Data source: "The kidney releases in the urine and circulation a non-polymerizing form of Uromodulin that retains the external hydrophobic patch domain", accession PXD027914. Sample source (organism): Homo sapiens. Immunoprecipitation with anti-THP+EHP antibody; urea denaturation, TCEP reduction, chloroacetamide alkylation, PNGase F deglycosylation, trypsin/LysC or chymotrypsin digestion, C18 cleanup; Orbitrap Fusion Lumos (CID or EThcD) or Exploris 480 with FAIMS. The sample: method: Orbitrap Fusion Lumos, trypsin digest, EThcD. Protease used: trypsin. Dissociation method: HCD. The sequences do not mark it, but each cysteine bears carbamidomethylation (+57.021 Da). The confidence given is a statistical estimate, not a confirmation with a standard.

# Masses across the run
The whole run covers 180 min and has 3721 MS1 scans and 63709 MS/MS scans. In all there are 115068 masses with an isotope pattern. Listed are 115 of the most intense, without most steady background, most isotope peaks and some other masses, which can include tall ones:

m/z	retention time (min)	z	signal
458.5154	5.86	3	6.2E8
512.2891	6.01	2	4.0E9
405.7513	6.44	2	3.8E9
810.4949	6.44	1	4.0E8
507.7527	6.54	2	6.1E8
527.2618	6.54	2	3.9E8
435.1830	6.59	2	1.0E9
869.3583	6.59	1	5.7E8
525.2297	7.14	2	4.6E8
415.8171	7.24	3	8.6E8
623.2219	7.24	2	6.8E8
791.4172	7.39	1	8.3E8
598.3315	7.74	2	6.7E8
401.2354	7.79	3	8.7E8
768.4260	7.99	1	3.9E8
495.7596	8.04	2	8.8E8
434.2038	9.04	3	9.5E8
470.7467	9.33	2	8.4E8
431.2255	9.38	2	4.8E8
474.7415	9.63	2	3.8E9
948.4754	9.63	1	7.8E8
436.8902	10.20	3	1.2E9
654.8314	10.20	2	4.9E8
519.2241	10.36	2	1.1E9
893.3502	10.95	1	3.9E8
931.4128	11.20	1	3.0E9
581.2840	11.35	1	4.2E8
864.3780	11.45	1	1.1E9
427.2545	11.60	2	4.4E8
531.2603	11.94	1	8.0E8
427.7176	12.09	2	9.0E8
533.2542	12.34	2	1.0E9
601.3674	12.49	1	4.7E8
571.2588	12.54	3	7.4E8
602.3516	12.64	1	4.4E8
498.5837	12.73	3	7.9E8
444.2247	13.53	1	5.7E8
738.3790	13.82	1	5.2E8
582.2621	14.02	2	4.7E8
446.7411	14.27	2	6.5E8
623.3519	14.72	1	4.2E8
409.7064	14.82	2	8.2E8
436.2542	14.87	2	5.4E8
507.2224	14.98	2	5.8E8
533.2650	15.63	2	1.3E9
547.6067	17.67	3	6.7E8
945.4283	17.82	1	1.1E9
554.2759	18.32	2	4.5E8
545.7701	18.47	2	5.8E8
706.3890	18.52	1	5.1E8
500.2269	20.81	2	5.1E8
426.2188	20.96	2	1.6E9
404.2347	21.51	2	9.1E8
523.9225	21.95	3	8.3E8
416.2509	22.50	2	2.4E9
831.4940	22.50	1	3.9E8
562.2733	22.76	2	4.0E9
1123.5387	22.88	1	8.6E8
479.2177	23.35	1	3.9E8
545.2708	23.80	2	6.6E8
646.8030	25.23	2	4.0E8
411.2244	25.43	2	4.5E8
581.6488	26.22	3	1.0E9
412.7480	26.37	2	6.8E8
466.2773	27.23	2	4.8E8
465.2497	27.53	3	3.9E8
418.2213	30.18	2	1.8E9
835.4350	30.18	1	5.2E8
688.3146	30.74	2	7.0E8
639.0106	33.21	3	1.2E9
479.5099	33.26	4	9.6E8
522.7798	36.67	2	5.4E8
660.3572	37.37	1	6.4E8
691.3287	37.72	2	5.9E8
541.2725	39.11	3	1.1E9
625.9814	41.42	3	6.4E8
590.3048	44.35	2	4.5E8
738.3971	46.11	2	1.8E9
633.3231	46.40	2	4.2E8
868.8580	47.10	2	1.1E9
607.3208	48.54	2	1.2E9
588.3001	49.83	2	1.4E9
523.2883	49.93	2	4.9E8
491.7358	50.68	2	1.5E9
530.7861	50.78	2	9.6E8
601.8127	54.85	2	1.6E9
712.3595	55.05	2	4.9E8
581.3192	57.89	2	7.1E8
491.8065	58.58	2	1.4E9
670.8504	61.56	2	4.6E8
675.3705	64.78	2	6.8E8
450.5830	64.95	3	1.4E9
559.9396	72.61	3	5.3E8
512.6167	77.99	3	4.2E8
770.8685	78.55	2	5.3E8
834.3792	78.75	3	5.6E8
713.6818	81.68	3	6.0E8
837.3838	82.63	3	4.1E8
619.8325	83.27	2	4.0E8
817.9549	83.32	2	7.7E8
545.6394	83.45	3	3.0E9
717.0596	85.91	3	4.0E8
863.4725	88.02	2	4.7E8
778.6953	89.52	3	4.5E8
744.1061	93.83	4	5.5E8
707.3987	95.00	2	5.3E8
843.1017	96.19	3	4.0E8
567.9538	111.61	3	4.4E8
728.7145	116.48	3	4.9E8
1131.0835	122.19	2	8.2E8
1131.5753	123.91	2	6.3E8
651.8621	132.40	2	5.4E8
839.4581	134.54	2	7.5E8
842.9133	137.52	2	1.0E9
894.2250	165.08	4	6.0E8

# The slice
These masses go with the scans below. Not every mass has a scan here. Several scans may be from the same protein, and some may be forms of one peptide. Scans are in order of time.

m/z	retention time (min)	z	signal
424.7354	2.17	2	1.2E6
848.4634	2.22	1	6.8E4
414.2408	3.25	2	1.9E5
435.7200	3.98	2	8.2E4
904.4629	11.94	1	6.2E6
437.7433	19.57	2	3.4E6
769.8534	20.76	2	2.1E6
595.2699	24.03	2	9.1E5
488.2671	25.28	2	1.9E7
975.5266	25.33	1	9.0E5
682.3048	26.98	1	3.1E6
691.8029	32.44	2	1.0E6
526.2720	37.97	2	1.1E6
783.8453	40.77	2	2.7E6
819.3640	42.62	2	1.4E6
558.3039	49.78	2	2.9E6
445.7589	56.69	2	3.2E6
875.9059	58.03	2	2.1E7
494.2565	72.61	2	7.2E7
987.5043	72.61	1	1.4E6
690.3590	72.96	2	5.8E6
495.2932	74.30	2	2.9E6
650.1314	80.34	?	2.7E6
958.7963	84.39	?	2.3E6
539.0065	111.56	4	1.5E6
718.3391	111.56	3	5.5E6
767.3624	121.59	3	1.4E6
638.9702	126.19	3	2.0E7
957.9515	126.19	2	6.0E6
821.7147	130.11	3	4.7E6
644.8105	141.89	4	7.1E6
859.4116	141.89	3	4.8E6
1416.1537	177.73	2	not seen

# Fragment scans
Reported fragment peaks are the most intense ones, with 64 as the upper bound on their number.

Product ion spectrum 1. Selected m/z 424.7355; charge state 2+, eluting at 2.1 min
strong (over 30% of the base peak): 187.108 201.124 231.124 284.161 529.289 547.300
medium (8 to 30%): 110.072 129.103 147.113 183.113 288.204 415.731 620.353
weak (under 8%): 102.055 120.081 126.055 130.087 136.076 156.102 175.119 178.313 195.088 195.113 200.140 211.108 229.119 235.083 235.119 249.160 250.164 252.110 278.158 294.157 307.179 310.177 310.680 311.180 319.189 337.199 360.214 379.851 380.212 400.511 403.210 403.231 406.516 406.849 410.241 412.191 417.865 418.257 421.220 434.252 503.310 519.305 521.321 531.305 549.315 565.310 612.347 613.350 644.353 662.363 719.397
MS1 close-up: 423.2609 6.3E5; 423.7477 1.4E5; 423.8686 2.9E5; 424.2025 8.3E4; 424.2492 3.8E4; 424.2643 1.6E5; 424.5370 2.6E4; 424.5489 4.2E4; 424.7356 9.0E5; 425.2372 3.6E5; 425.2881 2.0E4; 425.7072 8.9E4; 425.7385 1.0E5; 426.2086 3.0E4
Fragment ions: 187.108 y2; 284.161 y3; 421.220 y4; 549.315 y5; 620.353 y6; 310.680 y6 2+; 360.214 y7 2+; 229.119 b2; 565.310 b5; 662.363 b6; 380.212 b7 2+; 403.210 y4-H2O; 211.108 b2-H2O; 410.241 b4-H2O; 547.300 b5-H2O; 644.353 b6-H2O; 102.055 a1; 201.124 a2; 415.731 precursor-H2O 2+; 195.113 int PP; 200.140 int AK; 235.119 int HP; 337.199 int AKH; 434.252 int AKHP; 110.072 H immonium
Sequences that fit: {"EVAKHPPA": "99%"}

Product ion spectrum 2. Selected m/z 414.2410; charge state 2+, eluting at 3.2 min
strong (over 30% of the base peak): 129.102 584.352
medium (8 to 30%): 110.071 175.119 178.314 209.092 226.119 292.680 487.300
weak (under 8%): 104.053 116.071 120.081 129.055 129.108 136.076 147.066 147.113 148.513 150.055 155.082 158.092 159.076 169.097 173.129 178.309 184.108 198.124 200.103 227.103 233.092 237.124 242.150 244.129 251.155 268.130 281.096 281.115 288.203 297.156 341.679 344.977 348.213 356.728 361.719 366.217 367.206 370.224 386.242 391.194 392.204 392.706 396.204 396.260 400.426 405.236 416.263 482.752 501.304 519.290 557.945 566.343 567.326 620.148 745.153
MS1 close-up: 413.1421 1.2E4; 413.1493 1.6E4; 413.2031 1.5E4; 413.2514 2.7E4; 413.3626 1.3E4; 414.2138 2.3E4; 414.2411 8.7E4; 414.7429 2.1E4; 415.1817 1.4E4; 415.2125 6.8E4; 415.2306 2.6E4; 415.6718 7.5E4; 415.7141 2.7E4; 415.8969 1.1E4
Fragment ions: 175.119 y1; 288.203 y2; 416.263 y3; 487.300 y4; 584.352 y5; 292.680 y5 2+; 356.728 y6 2+; 244.129 b2; 158.092 y1-NH3; 567.326 y5-NH3; 348.213 y6-NH3 2+; 226.119 b2-H2O; 227.103 b2-NH3; 405.236 precursor-H2O 2+; 169.097 int PA; 200.103 int AQ; 242.150 int QI; 297.156 int PAQ
Sequences that fit: {"DKPAQIR": "95%"}

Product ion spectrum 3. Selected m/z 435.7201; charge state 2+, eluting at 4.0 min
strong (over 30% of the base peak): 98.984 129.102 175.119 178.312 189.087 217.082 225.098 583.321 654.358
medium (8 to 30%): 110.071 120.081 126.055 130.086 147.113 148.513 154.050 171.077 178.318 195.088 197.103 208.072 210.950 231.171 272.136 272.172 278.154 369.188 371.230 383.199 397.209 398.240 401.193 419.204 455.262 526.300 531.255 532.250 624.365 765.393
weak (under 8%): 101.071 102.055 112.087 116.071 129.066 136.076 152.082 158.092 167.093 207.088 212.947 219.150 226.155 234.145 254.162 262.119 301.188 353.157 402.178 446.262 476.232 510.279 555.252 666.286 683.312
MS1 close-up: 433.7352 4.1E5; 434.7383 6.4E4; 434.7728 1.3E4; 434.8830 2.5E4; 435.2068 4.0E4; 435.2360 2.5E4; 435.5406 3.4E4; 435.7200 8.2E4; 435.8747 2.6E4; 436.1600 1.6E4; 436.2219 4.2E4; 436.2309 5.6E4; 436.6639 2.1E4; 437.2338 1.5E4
Fragment ions: 147.113 y1; 301.188 y3; 398.240 y4; 455.262 y5; 526.300 y6; 583.321 y7; 654.358 y8; 217.082 b2; 129.102 y1-H2O; 130.086 y1-NH3; 226.155 y2-H2O; 765.393 y9-H2O; 383.199 y9-H2O 2+; 189.087 a2; 102.055 E immonium
Sequences that fit: {"SEAGAGPGPK": "99%"}

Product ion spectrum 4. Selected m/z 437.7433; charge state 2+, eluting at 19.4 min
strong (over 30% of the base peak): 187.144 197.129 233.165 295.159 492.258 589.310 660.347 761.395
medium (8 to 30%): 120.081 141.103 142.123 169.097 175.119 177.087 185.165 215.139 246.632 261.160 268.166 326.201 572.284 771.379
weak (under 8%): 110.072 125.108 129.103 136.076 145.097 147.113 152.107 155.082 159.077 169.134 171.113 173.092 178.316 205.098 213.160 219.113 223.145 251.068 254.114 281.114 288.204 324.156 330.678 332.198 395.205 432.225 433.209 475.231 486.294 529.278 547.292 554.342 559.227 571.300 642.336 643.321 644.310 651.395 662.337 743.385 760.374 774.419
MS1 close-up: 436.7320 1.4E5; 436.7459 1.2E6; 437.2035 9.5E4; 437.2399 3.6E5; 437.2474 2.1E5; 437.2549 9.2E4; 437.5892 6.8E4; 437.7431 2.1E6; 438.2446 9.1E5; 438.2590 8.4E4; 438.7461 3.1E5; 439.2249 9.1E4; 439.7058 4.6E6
Fragment ions: 175.119 y1; 395.205 y3; 492.258 y4; 246.632 y4 2+; 589.310 y5; 295.159 y5 2+; 660.347 y6; 330.678 y6 2+; 761.395 y7; 215.139 b2; 475.231 y4-NH3; 572.284 y5-NH3; 643.321 y6-NH3; 743.385 y7-H2O; 197.129 b2-H2O; 268.166 b3-H2O; 187.144 a2; 141.103 int AP-CO; 145.097 int TA-CO; 155.082 int PG; 169.097 int AP; 173.092 int TA; 136.076 Y immonium
Sequences that fit: {"LTAPPGYR": "99%"}

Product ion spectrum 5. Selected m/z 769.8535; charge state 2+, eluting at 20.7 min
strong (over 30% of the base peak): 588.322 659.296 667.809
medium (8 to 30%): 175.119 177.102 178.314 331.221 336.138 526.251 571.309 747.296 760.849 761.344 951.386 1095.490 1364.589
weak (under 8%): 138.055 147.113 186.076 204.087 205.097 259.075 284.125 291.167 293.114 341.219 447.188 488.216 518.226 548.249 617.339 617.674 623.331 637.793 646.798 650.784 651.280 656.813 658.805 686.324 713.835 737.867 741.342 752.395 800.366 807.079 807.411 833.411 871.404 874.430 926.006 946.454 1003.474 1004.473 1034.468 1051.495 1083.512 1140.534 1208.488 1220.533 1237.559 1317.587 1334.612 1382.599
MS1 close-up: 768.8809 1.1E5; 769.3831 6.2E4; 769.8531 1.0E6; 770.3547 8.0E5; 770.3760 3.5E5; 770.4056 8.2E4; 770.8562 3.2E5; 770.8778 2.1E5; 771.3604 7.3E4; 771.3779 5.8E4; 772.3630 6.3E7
Fragment ions: 175.119 y1; 331.221 y2; 588.322 y4; 1051.495 y8; 526.251 y8 2+; 1237.559 y10; 1334.612 y11; 667.809 y11 2+; 741.342 y12 2+; 205.097 b2; 488.216 b5; 651.280 b6; 951.386 b9; 1208.488 b11; 1364.589 b12; 686.324 y5-NH3; 800.366 y6-NH3; 871.404 y7-NH3; 1034.468 y8-NH3; 1220.533 y10-NH3; 1317.587 y11-NH3; 658.805 y11-H2O 2+; 659.296 y11-NH3 2+; 177.102 a2; 760.849 precursor-H2O 2+; 761.344 precursor-NH3 2+; 284.125 int PGE; 293.114 int EY; 447.188 int PGEY; 518.226 int PGEYA
Sequences that fit: {"GFPGEYANDQERR": "99%"}

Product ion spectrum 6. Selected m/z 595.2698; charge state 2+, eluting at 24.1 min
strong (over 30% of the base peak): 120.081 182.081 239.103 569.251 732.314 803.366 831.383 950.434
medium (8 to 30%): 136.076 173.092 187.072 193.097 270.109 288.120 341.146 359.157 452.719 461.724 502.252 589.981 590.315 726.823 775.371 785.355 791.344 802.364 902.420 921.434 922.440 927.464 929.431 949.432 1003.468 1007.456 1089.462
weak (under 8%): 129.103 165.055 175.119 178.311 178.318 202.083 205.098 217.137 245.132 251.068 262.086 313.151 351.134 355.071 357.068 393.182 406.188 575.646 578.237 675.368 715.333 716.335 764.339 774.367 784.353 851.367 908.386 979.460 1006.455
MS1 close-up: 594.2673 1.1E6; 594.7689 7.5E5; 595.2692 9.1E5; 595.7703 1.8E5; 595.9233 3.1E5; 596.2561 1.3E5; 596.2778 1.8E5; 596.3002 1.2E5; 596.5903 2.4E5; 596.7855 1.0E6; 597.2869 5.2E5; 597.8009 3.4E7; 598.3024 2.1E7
Fragment ions: 175.119 y1; 406.188 y3; 569.251 y4; 732.314 y5; 831.383 y6; 902.420 y7; 1003.468 y8; 187.072 b2; 288.120 b3; 359.157 b4; 784.353 b7; 270.109 b3-H2O; 341.146 b4-H2O; 136.076 Y immonium
Sequences that fit: {"EGTAVYYCAR": "99%"}

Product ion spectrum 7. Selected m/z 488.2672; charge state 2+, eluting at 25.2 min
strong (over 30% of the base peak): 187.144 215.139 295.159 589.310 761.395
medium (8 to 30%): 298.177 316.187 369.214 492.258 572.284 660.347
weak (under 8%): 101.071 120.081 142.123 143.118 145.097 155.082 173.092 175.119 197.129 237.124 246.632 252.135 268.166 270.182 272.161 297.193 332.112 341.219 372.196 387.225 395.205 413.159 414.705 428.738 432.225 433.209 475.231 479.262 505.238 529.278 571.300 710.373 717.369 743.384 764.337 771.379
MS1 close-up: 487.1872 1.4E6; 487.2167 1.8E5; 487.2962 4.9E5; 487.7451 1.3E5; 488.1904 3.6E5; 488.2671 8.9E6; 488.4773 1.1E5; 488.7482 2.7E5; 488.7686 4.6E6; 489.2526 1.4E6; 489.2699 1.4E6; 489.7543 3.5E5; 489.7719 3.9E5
Compared with scan 4, this peptide measures about 101.05 Da heavier. Shared peaks include that scan's y1, y3, y4, y4 2+, y5, y5 2+, y6 and y7. Moved by the same mass: scan 4's b2 to 316.187 (b3 here).
Fragment ions: 175.119 y1; 395.205 y3; 492.258 y4; 246.632 y4 2+; 589.310 y5; 295.159 y5 2+; 660.347 y6; 761.395 y7; 215.139 b2; 316.187 b3; 387.225 b4; 475.231 y4-NH3; 572.284 y5-NH3; 743.384 y7-H2O; 372.196 y7-H2O 2+; 428.738 y8-H2O 2+; 197.129 b2-H2O; 298.177 b3-H2O; 369.214 b4-H2O; 187.144 a2; 479.262 precursor-H2O 2+; 145.097 int TA-CO; 155.082 int PG; 173.092 int TA; 252.135 int PPG
Sequences that fit: {"TLTAPPGYR": "99%"}

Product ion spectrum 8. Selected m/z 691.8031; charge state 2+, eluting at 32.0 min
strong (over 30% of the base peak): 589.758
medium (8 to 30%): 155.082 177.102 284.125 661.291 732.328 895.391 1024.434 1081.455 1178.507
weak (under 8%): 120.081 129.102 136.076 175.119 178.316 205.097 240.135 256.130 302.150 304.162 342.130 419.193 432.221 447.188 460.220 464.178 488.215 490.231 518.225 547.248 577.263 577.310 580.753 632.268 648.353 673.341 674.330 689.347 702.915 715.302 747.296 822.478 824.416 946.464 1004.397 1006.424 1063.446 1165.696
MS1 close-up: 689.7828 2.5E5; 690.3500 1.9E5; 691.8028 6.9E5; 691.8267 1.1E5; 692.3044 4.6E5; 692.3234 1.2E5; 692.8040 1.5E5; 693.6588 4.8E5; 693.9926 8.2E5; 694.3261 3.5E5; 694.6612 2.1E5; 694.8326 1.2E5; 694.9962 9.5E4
Relative to scan 5, this peptide measures about 156.10 Da lighter. The peaks in common include that scan's b2, b5 and y1. Shifted by that mass, divided by the ion's charge: scan 5's y4 to 432.221 (y3 here), y8 to 895.391 (y7 here), y10 to 1081.455 (y9 here), y11 to 1178.507 (y10 here), y11 2+ to 589.758 (y10 2+ here).
Fragment ions: 175.119 y1; 304.162 y2; 432.221 y3; 547.248 y4; 661.291 y5; 732.328 y6; 895.391 y7; 1024.434 y8; 1081.455 y9; 1178.507 y10; 589.758 y10 2+; 205.097 b2; 302.150 b3; 488.215 b5; 715.302 y6-NH3; 1006.424 y8-H2O; 1063.446 y9-H2O; 580.753 y10-H2O 2+; 177.102 a2; 460.220 a5; 155.082 int PG; 284.125 int PGE; 447.188 int PGEY; 464.178 int YAND; 518.225 int PGEYA; 632.268 int PGEYAN; 120.081 F immonium; 136.076 Y immonium
Sequences that fit: {"GFPGEYANDQER": "99%"}

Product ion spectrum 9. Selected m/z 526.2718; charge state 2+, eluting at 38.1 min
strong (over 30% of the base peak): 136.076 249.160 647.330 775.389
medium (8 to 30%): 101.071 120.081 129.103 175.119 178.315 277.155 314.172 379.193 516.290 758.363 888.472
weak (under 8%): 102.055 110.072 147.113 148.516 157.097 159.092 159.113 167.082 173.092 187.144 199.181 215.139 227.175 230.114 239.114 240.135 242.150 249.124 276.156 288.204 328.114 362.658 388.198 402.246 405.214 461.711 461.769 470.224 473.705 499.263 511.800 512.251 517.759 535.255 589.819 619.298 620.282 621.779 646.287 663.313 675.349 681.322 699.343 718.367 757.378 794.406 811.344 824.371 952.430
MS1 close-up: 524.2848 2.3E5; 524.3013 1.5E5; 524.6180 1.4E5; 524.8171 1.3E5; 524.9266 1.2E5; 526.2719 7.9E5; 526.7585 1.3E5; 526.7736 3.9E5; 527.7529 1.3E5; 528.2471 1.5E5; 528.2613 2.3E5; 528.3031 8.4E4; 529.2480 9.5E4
Fragment ions: 175.119 y1; 288.204 y2; 402.246 y3; 516.290 y4; 647.330 y5; 775.389 y6; 388.198 y6 2+; 888.472 y7; 277.155 b2; 405.214 b3; 499.263 y4-NH3; 758.363 y6-NH3; 249.160 a2; 517.759 precursor-NH3 2+; 242.150 int LQ; 101.071 Q immonium; 136.076 Y immonium
Sequences that fit: {"YLQMNNLR": "50%", "YLQMNNIR": "50%"}
The sequence fits with Ile and with Leu.

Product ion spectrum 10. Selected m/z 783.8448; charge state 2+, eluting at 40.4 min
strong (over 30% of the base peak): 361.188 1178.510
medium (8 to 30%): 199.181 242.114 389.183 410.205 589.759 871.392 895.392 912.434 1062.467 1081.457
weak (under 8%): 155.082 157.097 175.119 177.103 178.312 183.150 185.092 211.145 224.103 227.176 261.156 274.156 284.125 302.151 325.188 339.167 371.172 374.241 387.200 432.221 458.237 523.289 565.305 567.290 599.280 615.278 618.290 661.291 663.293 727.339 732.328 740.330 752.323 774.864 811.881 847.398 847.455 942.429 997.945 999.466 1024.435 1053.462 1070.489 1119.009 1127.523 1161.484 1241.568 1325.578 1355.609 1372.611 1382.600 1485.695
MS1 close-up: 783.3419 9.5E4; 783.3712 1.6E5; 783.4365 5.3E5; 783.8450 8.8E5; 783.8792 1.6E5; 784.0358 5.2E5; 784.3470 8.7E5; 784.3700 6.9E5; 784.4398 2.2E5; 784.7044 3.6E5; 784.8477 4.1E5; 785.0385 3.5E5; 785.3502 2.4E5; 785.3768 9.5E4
Compared with scan 8, this peptide measures about 184.08 Da heavier. Recurring here: scan 8's y3, y5, y6, y7, y8, y9, y10 and y10 2+. Moved by the same mass: scan 8's b2 to 389.183 (b4 here).
Fragment ions: 175.119 y1; 432.221 y3; 661.291 y5; 732.328 y6; 895.392 y7; 1024.435 y8; 1081.457 y9; 1178.510 y10; 589.759 y10 2+; 1325.578 y11; 663.293 y11 2+; 1382.600 y12; 740.330 y13 2+; 185.092 b2; 242.114 b3; 389.183 b4; 1161.484 y10-NH3; 224.103 b3-H2O; 371.172 b4-H2O; 157.097 a2; 361.188 a4; 155.082 int PG; 284.125 int PGE; 302.151 int PGF
Sequences that fit: {"SPGFPGEYANDQER": "99%"}

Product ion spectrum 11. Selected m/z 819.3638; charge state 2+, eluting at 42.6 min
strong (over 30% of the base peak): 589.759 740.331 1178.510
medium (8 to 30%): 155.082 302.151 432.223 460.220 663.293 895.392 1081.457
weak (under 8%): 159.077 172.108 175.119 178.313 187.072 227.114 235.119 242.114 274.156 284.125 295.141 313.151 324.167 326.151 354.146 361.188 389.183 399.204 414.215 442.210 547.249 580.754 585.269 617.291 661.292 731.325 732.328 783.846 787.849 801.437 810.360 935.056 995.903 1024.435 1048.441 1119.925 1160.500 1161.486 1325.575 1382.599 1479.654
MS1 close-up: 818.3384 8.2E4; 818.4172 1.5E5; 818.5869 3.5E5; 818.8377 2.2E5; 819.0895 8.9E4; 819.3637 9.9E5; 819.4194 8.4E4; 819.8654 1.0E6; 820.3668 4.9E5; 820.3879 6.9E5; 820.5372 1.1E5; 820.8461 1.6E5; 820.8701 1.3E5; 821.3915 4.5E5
Against scan 10, this peptide measures about 71.04 Da heavier. Recurring here: scan 10's y8, y9, y10, y10 2+, y11, y11 2+, y12 and y13 2+. Shifted by that mass: scan 10's b3 to 313.151 (b4 here), b4 to 460.220 (b5 here).
Fragment ions: 175.119 y1; 432.223 y3; 547.249 y4; 661.292 y5; 732.328 y6; 895.392 y7; 1024.435 y8; 1081.457 y9; 1178.510 y10; 589.759 y10 2+; 1325.575 y11; 663.293 y11 2+; 1382.599 y12; 1479.654 y13; 740.331 y13 2+; 783.846 y14 2+; 159.077 b2; 313.151 b4; 460.220 b5; 414.215 y3-H2O; 1160.500 y10-H2O; 1161.486 y10-NH3; 580.754 y10-H2O 2+; 731.325 y13-H2O 2+; 295.141 b4-H2O; 442.210 b5-H2O; 810.360 precursor-H2O 2+; 155.082 int PG; 187.072 int GE; 242.114 int SPG; 284.125 int PGE; 302.151 int PGF; 389.183 int SPGF; 399.204 int PGFP; 585.269 int PGFPGE
Sequences that fit: {"ASPGFPGEYANDQER": "99%"}

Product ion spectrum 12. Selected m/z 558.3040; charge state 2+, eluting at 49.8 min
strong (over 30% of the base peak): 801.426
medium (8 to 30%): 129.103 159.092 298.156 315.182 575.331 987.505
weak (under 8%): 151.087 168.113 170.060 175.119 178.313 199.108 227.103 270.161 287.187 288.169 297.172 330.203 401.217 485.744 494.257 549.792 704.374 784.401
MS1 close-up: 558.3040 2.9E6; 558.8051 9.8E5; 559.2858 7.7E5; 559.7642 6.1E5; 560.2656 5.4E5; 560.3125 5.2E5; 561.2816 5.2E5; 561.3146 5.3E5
Fragment ions: 175.119 y1; 575.331 y5; 288.169 y5 2+; 704.374 y6; 801.426 y7; 401.217 y7 2+; 987.505 y8; 494.257 y8 2+; 315.182 b2; 784.401 y7-NH3; 485.744 y8-NH3 2+; 297.172 b2-H2O; 298.156 b2-NH3; 287.187 a2; 549.792 precursor-NH3 2+; 199.108 int PE-CO; 227.103 int PE; 159.092 W immonium
Sequences that fit: {"KWPEPVFGR": "99%"}

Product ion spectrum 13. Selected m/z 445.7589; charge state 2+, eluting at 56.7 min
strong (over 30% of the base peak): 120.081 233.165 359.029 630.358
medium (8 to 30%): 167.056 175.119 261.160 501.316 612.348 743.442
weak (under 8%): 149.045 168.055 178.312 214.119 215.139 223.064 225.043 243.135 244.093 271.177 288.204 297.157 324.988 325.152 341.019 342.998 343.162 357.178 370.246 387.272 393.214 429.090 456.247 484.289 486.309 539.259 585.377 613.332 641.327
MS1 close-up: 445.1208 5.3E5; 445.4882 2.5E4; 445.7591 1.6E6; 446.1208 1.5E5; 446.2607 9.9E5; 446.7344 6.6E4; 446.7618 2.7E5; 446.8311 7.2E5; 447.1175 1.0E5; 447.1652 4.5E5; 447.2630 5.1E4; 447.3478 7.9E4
Fragment ions: 175.119 y1; 288.204 y2; 387.272 y3; 501.316 y4; 630.358 y5; 743.442 y6; 261.160 b2; 271.177 y2-NH3; 370.246 y3-NH3; 484.289 y4-NH3; 612.348 y5-H2O; 613.332 y5-NH3; 233.165 a2; 214.119 int NV; 215.139 int LE-CO; 243.135 int LE; 244.093 int EN; 325.152 int ENV-H2O; 343.162 int ENV; 357.178 int LEN; 456.247 int LENV; 120.081 F immonium
Sequences that fit: {"FLENVIR": "99%"}

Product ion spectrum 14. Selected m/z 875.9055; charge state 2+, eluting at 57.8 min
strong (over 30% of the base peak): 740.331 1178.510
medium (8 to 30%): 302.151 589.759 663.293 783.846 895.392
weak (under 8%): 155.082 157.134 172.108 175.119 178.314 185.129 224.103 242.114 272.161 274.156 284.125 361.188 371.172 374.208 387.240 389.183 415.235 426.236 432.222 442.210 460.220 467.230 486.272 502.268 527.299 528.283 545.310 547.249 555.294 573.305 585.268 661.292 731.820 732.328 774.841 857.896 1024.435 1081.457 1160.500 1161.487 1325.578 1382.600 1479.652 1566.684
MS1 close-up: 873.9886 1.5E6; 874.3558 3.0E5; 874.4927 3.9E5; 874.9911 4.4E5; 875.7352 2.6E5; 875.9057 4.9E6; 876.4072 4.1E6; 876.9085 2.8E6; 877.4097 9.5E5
Compared with scan 11, this peptide measures about 113.08 Da heavier. The peaks in common include scan 11's y10, y10 2+, y11, y11 2+, y12, y13, y13 2+ and y14 2+. Moved by the same mass: scan 11's b2 to 272.161 (b3 here), b4 to 426.236 (b5 here), b5 to 573.305 (b6 here).
Fragment ions: 175.119 y1; 432.222 y3; 547.249 y4; 661.292 y5; 732.328 y6; 895.392 y7; 1024.435 y8; 1081.457 y9; 1178.510 y10; 589.759 y10 2+; 1325.578 y11; 663.293 y11 2+; 1382.600 y12; 1479.652 y13; 740.331 y13 2+; 1566.684 y14; 783.846 y14 2+; 185.129 b2; 272.161 b3; 426.236 b5; 573.305 b6; 1160.500 y10-H2O; 1161.487 y10-NH3; 731.820 y13-NH3 2+; 774.841 y14-H2O 2+; 555.294 b6-H2O; 157.134 a2; 545.310 a6; 155.082 int PG; 224.103 int SPG-H2O; 242.114 int SPG; 284.125 int PGE; 302.151 int PGF; 389.183 int SPGF; 585.268 int PGFPGE
Sequences that fit: {"LASPGFPGEYANDQER": "99%"}

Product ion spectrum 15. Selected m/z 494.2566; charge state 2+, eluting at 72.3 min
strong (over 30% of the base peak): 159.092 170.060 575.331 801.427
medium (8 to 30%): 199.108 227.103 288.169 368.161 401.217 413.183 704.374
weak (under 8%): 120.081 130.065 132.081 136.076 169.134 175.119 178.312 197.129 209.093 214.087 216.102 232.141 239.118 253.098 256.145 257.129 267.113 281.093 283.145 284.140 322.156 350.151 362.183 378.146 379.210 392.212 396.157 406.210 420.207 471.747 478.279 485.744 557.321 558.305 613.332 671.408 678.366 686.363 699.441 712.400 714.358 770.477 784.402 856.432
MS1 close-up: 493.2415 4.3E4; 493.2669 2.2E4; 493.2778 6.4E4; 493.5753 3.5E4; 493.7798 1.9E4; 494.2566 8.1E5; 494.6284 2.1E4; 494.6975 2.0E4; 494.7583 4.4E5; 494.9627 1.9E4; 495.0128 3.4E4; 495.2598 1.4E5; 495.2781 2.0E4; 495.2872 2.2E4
Relative to scan 12, the neutral mass is about 128.09 Da lighter. Shared peaks include that scan's y1, y5, y5 2+, y6, y7 and y7 2+.
Fragment ions: 175.119 y1; 232.141 y2; 379.210 y3; 478.279 y4; 575.331 y5; 288.169 y5 2+; 704.374 y6; 801.427 y7; 401.217 y7 2+; 284.140 b2; 413.183 b3; 362.183 y3-NH3; 558.305 y5-NH3; 686.363 y6-H2O; 784.402 y7-NH3; 392.212 y7-H2O 2+; 256.145 a2; 485.744 precursor-NH3 2+; 169.134 int PV-CO; 197.129 int PV; 199.108 int PE-CO; 209.093 int PE-H2O; 227.103 int PE; 120.081 F immonium; 159.092 W immonium
Sequences that fit: {"WPEPVFGR": "99%"}

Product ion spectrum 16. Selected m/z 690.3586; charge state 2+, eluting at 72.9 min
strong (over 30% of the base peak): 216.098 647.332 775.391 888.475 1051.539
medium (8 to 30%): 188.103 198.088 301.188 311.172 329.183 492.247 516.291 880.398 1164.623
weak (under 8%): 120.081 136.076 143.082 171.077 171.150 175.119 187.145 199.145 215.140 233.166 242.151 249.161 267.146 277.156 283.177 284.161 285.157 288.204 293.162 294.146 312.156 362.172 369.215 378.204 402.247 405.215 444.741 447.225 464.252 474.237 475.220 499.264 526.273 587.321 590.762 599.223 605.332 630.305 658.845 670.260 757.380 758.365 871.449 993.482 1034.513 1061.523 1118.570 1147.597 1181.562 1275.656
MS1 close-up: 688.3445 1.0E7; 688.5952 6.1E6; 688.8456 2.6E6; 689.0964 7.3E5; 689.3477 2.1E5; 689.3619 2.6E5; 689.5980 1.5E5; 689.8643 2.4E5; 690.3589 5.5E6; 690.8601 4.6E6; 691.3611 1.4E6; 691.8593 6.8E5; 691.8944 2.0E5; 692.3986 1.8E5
Fragment ions: 175.119 y1; 288.204 y2; 402.247 y3; 516.291 y4; 647.332 y5; 775.391 y6; 888.475 y7; 444.741 y7 2+; 1051.539 y8; 526.273 y8 2+; 1164.623 y9; 216.098 b2; 329.183 b3; 492.247 b4; 605.332 b5; 499.264 y4-NH3; 630.305 y5-NH3; 758.365 y6-NH3; 871.449 y7-NH3; 1034.513 y8-NH3; 1147.597 y9-NH3; 198.088 b2-H2O; 311.172 b3-H2O; 312.156 b3-NH3; 474.237 b4-H2O; 475.220 b4-NH3; 587.321 b5-H2O; 188.103 a2; 301.188 a3; 464.252 a4; 187.145 int TL-CO; 215.140 int TL; 242.151 int LQ; 249.161 int LY-CO; 277.156 int LY; 378.204 int TLY; 405.215 int YLQ; 136.076 Y immonium
Sequences that fit: {"NTLYLQMNNLR": "99%"}

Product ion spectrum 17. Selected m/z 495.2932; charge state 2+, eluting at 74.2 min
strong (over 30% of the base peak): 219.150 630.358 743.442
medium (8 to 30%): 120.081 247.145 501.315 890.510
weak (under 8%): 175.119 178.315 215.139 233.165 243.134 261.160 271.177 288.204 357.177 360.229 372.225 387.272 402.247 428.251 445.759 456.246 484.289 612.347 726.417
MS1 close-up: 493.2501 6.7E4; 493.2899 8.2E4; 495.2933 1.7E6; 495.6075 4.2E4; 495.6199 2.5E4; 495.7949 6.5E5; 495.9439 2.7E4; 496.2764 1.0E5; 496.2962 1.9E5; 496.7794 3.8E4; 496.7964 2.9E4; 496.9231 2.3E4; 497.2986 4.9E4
Relative to scan 13, the neutral mass is about 99.07 Da heavier. Shared peaks include that scan's y1, y2, y3, y4, y5 and y6. Moved by the same mass: scan 13's b2 to 360.229 (b3 here).
Fragment ions: 175.119 y1; 288.204 y2; 387.272 y3; 501.315 y4; 630.358 y5; 743.442 y6; 372.225 y6 2+; 890.510 y7; 445.759 y7 2+; 247.145 b2; 360.229 b3; 271.177 y2-NH3; 484.289 y4-NH3; 612.347 y5-H2O; 726.417 y6-NH3; 219.150 a2; 215.139 int LE-CO; 233.165 int FL-CO; 243.134 int LE; 261.160 int FL; 357.177 int LEN; 456.246 int LENV; 120.081 F immonium
Sequences that fit: {"VFLENVIR": "99%"}

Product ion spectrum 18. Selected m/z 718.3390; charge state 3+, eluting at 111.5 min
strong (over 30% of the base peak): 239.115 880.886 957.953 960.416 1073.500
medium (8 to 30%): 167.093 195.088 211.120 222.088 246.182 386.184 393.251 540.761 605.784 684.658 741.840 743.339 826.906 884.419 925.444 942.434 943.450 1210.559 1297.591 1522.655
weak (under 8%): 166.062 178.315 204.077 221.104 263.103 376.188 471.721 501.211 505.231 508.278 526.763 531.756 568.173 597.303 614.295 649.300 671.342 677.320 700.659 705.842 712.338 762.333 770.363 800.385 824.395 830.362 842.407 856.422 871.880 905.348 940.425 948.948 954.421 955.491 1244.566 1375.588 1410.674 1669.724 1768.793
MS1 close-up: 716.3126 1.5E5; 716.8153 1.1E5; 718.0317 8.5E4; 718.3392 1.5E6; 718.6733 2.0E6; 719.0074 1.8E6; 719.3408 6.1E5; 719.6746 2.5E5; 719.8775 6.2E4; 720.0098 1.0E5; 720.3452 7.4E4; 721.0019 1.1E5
Fragment ions: 246.182 y2; 393.251 y3; 508.278 y4; 671.342 y5; 800.385 y6; 960.416 y7; 1073.500 y8; 1210.559 y9; 605.784 y9 2+; 1297.591 y10; 649.300 y10 2+; 1410.674 y11; 705.842 y11 2+; 770.363 y12 2+; 826.906 y13 2+; 884.419 y14 2+; 957.953 y15 2+; 684.658 y16 3+; 239.115 b2; 386.184 b3; 501.211 b4; 614.295 b5; 743.339 b6; 856.422 b7; 943.450 b8; 540.761 b9 2+; 597.303 b10 2+; 677.320 b11 2+; 741.840 b12 2+; 880.886 b14 2+; 954.421 b15 2+; 948.948 y15-H2O 2+; 221.104 b2-H2O; 925.444 b8-H2O; 531.756 b9-H2O 2+; 871.880 b14-H2O 2+; 211.120 a2; 712.338 precursor-H2O 3+; 263.103 int FD; 376.188 int FDL; 505.231 int FDLE; 568.173 int CEYD
Sequences that fit: {"THFDLELSHLCEYDFVK": "99%"}

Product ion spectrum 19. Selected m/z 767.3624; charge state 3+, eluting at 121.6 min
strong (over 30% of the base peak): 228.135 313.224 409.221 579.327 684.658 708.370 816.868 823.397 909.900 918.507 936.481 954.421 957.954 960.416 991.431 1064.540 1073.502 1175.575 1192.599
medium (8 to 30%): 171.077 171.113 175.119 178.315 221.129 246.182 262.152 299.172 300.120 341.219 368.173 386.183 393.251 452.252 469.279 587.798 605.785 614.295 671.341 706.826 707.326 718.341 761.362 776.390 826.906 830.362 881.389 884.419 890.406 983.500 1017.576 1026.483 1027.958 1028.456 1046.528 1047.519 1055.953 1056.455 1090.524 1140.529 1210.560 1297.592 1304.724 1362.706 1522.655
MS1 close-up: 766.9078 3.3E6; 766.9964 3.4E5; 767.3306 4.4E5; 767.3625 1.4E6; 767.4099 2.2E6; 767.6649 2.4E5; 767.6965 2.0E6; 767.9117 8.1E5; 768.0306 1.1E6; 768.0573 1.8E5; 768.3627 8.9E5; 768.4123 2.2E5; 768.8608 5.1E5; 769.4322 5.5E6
Compared with scan 18, this peptide measures about 147.07 Da heavier. Shared peaks include scan 18's y8, y9, y9 2+, y10, y13 2+, y14 2+, y15 2+ and y16 3+. Moved by the same mass, divided by the ion's charge: that scan's b2 to 386.183 (b3 here), b5 to 761.362 (b6 here), b6 to 890.406 (b7 here), b8 to 1090.524 (b9 here), b9 2+ to 614.295 (b10 2+ here).
Fragment ions: 246.182 y2; 393.251 y3; 671.341 y5; 960.416 y7; 1073.502 y8; 1210.560 y9; 605.785 y9 2+; 1297.592 y10; 826.906 y13 2+; 884.419 y14 2+; 957.954 y15 2+; 1026.483 y16 2+; 684.658 y16 3+; 718.341 y17 3+; 386.183 b3; 761.362 b6; 890.406 b7; 1090.524 b9; 614.295 b10 2+; 954.421 b15 2+; 1027.958 b16 2+; 368.173 b3-H2O; 221.129 a2; 1028.456 b16 2+ iso1
Sequences that fit: {"FTHFDLELSHLCEYDFVK": "99%"}

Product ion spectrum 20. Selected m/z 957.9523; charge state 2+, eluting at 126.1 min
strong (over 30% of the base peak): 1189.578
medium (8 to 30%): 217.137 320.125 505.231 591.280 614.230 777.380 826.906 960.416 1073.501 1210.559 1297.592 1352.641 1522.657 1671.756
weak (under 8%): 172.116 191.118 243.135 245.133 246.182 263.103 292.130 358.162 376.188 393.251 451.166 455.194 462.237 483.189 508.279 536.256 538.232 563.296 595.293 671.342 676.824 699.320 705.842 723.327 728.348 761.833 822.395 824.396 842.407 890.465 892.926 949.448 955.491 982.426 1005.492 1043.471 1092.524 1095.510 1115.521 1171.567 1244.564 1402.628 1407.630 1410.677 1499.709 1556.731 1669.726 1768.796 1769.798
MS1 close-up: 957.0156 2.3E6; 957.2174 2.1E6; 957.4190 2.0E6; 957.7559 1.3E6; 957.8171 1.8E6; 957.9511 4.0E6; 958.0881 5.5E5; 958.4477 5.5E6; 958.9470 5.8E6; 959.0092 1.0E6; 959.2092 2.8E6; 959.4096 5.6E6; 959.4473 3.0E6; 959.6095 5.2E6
Against scan 18, this peptide measures about 238.11 Da lighter. Recurring here: that scan's y5, y7, y8, y9, y10, y11, y11 2+ and y13 2+. Moved by the same mass, divided by the ion's charge: that scan's b4 to 263.103 (b2 here), b5 to 376.188 (b3 here), b6 to 505.231 (b4 here), b14 2+ to 761.833 (b12 2+ here).
Fragment ions: 246.182 y2; 393.251 y3; 508.279 y4; 671.342 y5; 960.416 y7; 1073.501 y8; 1210.559 y9; 1297.592 y10; 1410.677 y11; 705.842 y11 2+; 826.906 y13 2+; 263.103 b2; 376.188 b3; 505.231 b4; 842.407 b7; 955.491 b8; 1115.521 b9; 1244.564 b10; 1407.630 b11; 1522.657 b12; 761.833 b12 2+; 1669.726 b13; 1768.796 b14; 824.396 b7-H2O; 949.448 precursor-NH3 2+; 358.162 int DLE; 1769.798 b14 iso1
Sequences that fit: {"FDLELSHLCEYDFVK": "99%"}

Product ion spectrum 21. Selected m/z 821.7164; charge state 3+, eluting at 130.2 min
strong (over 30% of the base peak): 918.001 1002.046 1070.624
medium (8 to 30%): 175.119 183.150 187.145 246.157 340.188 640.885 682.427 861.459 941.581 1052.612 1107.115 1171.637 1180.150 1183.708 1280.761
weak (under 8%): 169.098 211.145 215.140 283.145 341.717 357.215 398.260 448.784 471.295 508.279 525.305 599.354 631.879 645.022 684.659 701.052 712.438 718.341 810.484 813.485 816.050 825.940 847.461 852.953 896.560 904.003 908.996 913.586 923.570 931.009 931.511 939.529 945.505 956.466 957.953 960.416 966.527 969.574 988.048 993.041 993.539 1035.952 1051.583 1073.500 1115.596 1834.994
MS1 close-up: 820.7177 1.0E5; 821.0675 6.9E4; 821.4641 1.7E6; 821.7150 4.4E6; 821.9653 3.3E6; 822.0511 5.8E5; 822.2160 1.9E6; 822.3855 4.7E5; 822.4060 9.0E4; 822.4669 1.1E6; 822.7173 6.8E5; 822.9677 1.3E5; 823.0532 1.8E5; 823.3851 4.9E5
Against scan 19, the neutral mass is about 163.06 Da heavier. The peaks in common include that scan's y7, y8, y15 2+, y16 3+ and y17 3+. Moved by the same mass, divided by the ion's charge: that scan's b15 2+ to 1035.952 (b16 2+ here).
Fragment ions: 508.279 y4; 960.416 y7; 1073.500 y8; 957.953 y15 2+; 684.659 y16 3+; 718.341 y17 3+; 1035.952 b16 2+; 283.145 a2; 816.050 precursor-NH3 3+
Sequences that fit: {"YFTHFDLELSHLCEYDFVK": "75%"}

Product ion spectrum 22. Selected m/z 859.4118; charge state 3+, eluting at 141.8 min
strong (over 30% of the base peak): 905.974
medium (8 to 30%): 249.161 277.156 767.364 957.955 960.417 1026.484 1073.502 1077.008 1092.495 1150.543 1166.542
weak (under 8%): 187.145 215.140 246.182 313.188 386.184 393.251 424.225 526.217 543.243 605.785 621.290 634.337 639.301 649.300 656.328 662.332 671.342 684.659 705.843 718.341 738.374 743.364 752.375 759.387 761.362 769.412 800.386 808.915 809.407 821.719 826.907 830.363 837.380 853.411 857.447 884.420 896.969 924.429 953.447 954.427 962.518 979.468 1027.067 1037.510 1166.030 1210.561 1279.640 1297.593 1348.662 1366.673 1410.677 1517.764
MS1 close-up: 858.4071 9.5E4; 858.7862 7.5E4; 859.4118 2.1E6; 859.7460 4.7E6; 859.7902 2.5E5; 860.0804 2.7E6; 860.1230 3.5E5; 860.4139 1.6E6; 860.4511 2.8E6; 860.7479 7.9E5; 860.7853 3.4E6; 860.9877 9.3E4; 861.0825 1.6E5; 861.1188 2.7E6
Relative to scan 19, this peptide measures about 276.15 Da heavier. The peaks in common include scan 19's y9, y9 2+, y10, y13 2+, y14 2+, y15 2+, y16 2+ and y17 3+. Moved by the same mass, divided by the ion's charge: that scan's b3 to 662.332 (b5 here), b6 to 1037.510 (b8 here), b9 to 1366.673 (b11 here), b10 2+ to 752.375 (b12 2+ here), b15 2+ to 1092.495 (b17 2+ here).
Fragment ions: 246.182 y2; 393.251 y3; 671.342 y5; 800.386 y6; 960.417 y7; 1073.502 y8; 1210.561 y9; 605.785 y9 2+; 1297.593 y10; 649.300 y10 2+; 1410.677 y11; 705.843 y11 2+; 826.907 y13 2+; 884.420 y14 2+; 957.955 y15 2+; 1026.484 y16 2+; 1077.008 y17 2+; 718.341 y17 3+; 1150.543 y18 2+; 767.364 y18 3+; 821.719 y19 3+; 277.156 b2; 424.225 b3; 662.332 b5; 809.407 b6; 924.429 b7; 1037.510 b8; 1279.640 b10; 1366.673 b11; 752.375 b12 2+; 808.915 b13 2+; 953.447 b15 2+; 1092.495 b17 2+; 1166.030 b18 2+; 761.362 y12-H2O 2+; 1348.662 b11-H2O; 743.364 b12-H2O 2+; 249.161 a2; 634.337 a5; 853.411 precursor-H2O 3+; 386.184 int FTH
Sequences that fit: {"LYFTHFDLELSHLCEYDFVK": "99%"}

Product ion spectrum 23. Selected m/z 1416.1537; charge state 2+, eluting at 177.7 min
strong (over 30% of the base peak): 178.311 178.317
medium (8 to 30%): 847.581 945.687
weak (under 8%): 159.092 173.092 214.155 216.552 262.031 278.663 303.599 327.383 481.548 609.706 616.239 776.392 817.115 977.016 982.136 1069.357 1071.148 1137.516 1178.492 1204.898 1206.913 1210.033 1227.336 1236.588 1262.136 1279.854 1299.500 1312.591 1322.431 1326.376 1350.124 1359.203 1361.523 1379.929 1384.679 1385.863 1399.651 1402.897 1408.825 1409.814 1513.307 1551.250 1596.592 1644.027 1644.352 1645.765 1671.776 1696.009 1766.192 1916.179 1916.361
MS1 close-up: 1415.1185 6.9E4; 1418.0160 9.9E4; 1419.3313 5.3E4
Fragment ions: no assignments
Sequences that fit: no confident match

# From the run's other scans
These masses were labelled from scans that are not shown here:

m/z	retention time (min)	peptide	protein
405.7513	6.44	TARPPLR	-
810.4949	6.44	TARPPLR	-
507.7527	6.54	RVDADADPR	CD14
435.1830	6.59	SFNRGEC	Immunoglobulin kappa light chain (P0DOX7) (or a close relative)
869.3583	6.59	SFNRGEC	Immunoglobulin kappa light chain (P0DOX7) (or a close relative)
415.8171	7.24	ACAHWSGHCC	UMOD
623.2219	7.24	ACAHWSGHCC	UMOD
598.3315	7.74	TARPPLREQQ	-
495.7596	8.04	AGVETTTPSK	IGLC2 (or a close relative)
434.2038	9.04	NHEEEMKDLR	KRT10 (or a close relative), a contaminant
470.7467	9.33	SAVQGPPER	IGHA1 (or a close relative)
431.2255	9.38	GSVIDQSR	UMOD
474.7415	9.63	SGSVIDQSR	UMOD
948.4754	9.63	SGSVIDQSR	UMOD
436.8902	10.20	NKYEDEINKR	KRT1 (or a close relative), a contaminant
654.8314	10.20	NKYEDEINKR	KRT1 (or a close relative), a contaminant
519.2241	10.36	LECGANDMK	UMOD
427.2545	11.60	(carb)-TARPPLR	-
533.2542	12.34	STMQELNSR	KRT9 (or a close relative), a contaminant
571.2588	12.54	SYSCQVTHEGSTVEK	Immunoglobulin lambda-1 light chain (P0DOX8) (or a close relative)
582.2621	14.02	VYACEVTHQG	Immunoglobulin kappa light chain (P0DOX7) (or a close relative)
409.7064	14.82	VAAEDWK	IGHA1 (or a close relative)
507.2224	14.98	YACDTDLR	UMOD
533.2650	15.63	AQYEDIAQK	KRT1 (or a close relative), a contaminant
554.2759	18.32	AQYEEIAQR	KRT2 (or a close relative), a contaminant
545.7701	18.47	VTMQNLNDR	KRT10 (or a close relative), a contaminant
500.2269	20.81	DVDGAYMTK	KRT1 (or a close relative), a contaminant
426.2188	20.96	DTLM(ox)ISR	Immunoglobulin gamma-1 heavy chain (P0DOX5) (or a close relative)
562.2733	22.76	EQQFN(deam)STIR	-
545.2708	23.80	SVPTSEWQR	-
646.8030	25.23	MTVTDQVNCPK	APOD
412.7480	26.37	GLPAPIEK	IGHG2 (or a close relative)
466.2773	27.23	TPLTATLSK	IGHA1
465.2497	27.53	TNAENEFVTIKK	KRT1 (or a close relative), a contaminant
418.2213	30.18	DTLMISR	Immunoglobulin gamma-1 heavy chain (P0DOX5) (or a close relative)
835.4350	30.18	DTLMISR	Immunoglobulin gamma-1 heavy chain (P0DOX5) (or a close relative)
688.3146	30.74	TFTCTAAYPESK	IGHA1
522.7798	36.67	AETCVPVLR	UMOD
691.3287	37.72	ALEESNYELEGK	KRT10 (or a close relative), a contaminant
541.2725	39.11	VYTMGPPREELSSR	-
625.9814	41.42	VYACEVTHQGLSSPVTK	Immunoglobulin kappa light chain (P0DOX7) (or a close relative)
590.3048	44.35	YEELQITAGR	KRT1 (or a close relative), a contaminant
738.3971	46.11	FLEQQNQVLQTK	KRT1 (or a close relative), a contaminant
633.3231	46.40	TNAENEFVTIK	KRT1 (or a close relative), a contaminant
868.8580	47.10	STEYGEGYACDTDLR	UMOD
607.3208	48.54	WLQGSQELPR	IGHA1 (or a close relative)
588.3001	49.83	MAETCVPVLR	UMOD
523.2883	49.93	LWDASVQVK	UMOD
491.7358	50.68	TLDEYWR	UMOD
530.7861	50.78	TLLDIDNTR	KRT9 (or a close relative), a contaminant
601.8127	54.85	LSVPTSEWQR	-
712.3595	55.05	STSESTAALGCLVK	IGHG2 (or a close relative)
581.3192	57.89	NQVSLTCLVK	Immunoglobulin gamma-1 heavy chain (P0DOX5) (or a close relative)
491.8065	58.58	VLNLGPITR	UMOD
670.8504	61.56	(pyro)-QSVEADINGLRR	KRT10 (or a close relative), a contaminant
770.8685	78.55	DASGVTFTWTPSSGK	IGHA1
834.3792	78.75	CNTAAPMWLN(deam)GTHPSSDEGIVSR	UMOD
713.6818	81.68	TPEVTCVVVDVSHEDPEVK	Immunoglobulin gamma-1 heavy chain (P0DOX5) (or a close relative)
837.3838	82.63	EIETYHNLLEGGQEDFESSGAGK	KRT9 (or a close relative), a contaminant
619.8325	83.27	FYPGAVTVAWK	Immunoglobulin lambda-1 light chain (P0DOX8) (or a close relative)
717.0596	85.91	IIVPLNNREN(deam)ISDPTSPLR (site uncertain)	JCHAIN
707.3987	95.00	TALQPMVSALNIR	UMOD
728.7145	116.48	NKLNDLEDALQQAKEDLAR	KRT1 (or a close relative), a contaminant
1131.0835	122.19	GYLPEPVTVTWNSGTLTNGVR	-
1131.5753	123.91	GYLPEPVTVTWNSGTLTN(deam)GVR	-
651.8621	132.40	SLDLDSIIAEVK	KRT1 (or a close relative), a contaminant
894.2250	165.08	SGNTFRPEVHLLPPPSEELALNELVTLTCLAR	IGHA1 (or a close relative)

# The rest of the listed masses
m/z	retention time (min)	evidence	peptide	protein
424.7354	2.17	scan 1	EVAKHPPA	-
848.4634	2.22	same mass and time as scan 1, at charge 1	EVAKHPPA	-
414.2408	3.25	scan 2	DKPAQIR	CCT4
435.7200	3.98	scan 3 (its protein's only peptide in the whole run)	SEAGAGPGPK	IMUP (rests on one peptide)
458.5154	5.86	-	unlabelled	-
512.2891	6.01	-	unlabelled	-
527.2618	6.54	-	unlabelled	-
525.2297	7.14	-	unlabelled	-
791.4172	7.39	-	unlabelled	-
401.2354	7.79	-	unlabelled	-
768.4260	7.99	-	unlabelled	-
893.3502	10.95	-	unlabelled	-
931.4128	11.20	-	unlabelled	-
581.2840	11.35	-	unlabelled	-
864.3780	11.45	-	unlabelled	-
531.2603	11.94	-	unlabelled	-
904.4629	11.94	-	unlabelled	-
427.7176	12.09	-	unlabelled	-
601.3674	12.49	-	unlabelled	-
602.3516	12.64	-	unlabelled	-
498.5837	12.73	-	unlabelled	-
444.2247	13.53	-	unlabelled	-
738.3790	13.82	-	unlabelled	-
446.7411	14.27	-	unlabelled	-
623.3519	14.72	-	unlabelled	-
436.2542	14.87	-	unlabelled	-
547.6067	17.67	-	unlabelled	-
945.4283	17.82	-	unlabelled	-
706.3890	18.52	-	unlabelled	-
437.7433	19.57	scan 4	LTAPPGYR	MASP2
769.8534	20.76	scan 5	GFPGEYANDQERR	MASP2
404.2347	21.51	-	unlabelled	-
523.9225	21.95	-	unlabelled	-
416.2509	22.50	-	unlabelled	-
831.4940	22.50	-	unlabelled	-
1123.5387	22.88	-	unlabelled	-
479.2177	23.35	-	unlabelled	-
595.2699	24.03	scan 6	EGTAVYYCAR	IGHV3-38
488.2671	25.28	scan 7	TLTAPPGYR	MASP2
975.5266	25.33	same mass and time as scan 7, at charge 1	TLTAPPGYR	MASP2
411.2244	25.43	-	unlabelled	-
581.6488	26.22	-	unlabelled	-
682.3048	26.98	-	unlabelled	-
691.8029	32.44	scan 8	GFPGEYANDQER	MASP2
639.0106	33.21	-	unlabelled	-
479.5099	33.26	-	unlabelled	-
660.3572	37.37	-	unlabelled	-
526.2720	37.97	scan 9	YLQMNNLR (I or L uncertain)	IGHV3-38
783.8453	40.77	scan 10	SPGFPGEYANDQER	MASP2
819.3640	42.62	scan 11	ASPGFPGEYANDQER	MASP2
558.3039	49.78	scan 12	KWPEPVFGR	MASP2
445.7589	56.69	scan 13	FLENVIR	H4C1
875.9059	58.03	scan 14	LASPGFPGEYANDQER	MASP2
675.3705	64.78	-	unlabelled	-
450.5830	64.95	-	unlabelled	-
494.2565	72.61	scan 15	WPEPVFGR	MASP2
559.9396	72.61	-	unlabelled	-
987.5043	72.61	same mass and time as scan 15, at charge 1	WPEPVFGR	MASP2
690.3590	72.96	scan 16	NTLYLQMNNLR	IGHV3-38
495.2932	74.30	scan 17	VFLENVIR	H4C1
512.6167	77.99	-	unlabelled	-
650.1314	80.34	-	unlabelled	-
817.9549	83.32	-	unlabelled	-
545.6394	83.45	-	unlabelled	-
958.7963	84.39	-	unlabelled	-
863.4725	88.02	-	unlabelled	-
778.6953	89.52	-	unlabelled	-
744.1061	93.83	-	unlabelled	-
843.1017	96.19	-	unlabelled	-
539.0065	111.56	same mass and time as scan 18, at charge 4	THFDLELSHLCEYDFVK	MASP2
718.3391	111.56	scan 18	THFDLELSHLCEYDFVK	MASP2
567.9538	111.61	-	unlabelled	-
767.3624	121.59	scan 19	FTHFDLELSHLCEYDFVK	MASP2
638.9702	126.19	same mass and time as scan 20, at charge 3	FDLELSHLCEYDFVK	MASP2
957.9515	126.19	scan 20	FDLELSHLCEYDFVK	MASP2
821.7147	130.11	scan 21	YFTHFDLELSHLCEYDFVK (uncertain)	MASP2, if the peptide is right
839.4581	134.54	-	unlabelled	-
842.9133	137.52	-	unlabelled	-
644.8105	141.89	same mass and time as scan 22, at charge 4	LYFTHFDLELSHLCEYDFVK	MASP2
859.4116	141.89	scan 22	LYFTHFDLELSHLCEYDFVK	MASP2
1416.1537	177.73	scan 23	unlabelled	-

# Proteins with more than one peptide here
- Scans 4, 5, 7, 8, 10, 11, 12, 14, 15, 18, 19, 20 and 22: 13 peptides of Mannan-binding lectin serine protease 2 (MASP2, O00187). These scans cover residues 21-46, 48-56 and 59-78 of its 686 residues. Scan 21 may belong here too.
- Scans 6, 9 and 16: 3 peptides of Probable non-functional immunoglobulin heavy variable 3-38 (IGHV3-38, A0A0C4DH36). These scans cover residues 94-104 and 106-115 of its 116 residues.
- Scans 13 and 17: 2 peptides of Histone H4 (H4C1, P62805). These scans cover residues 61-68 of its 103 residues.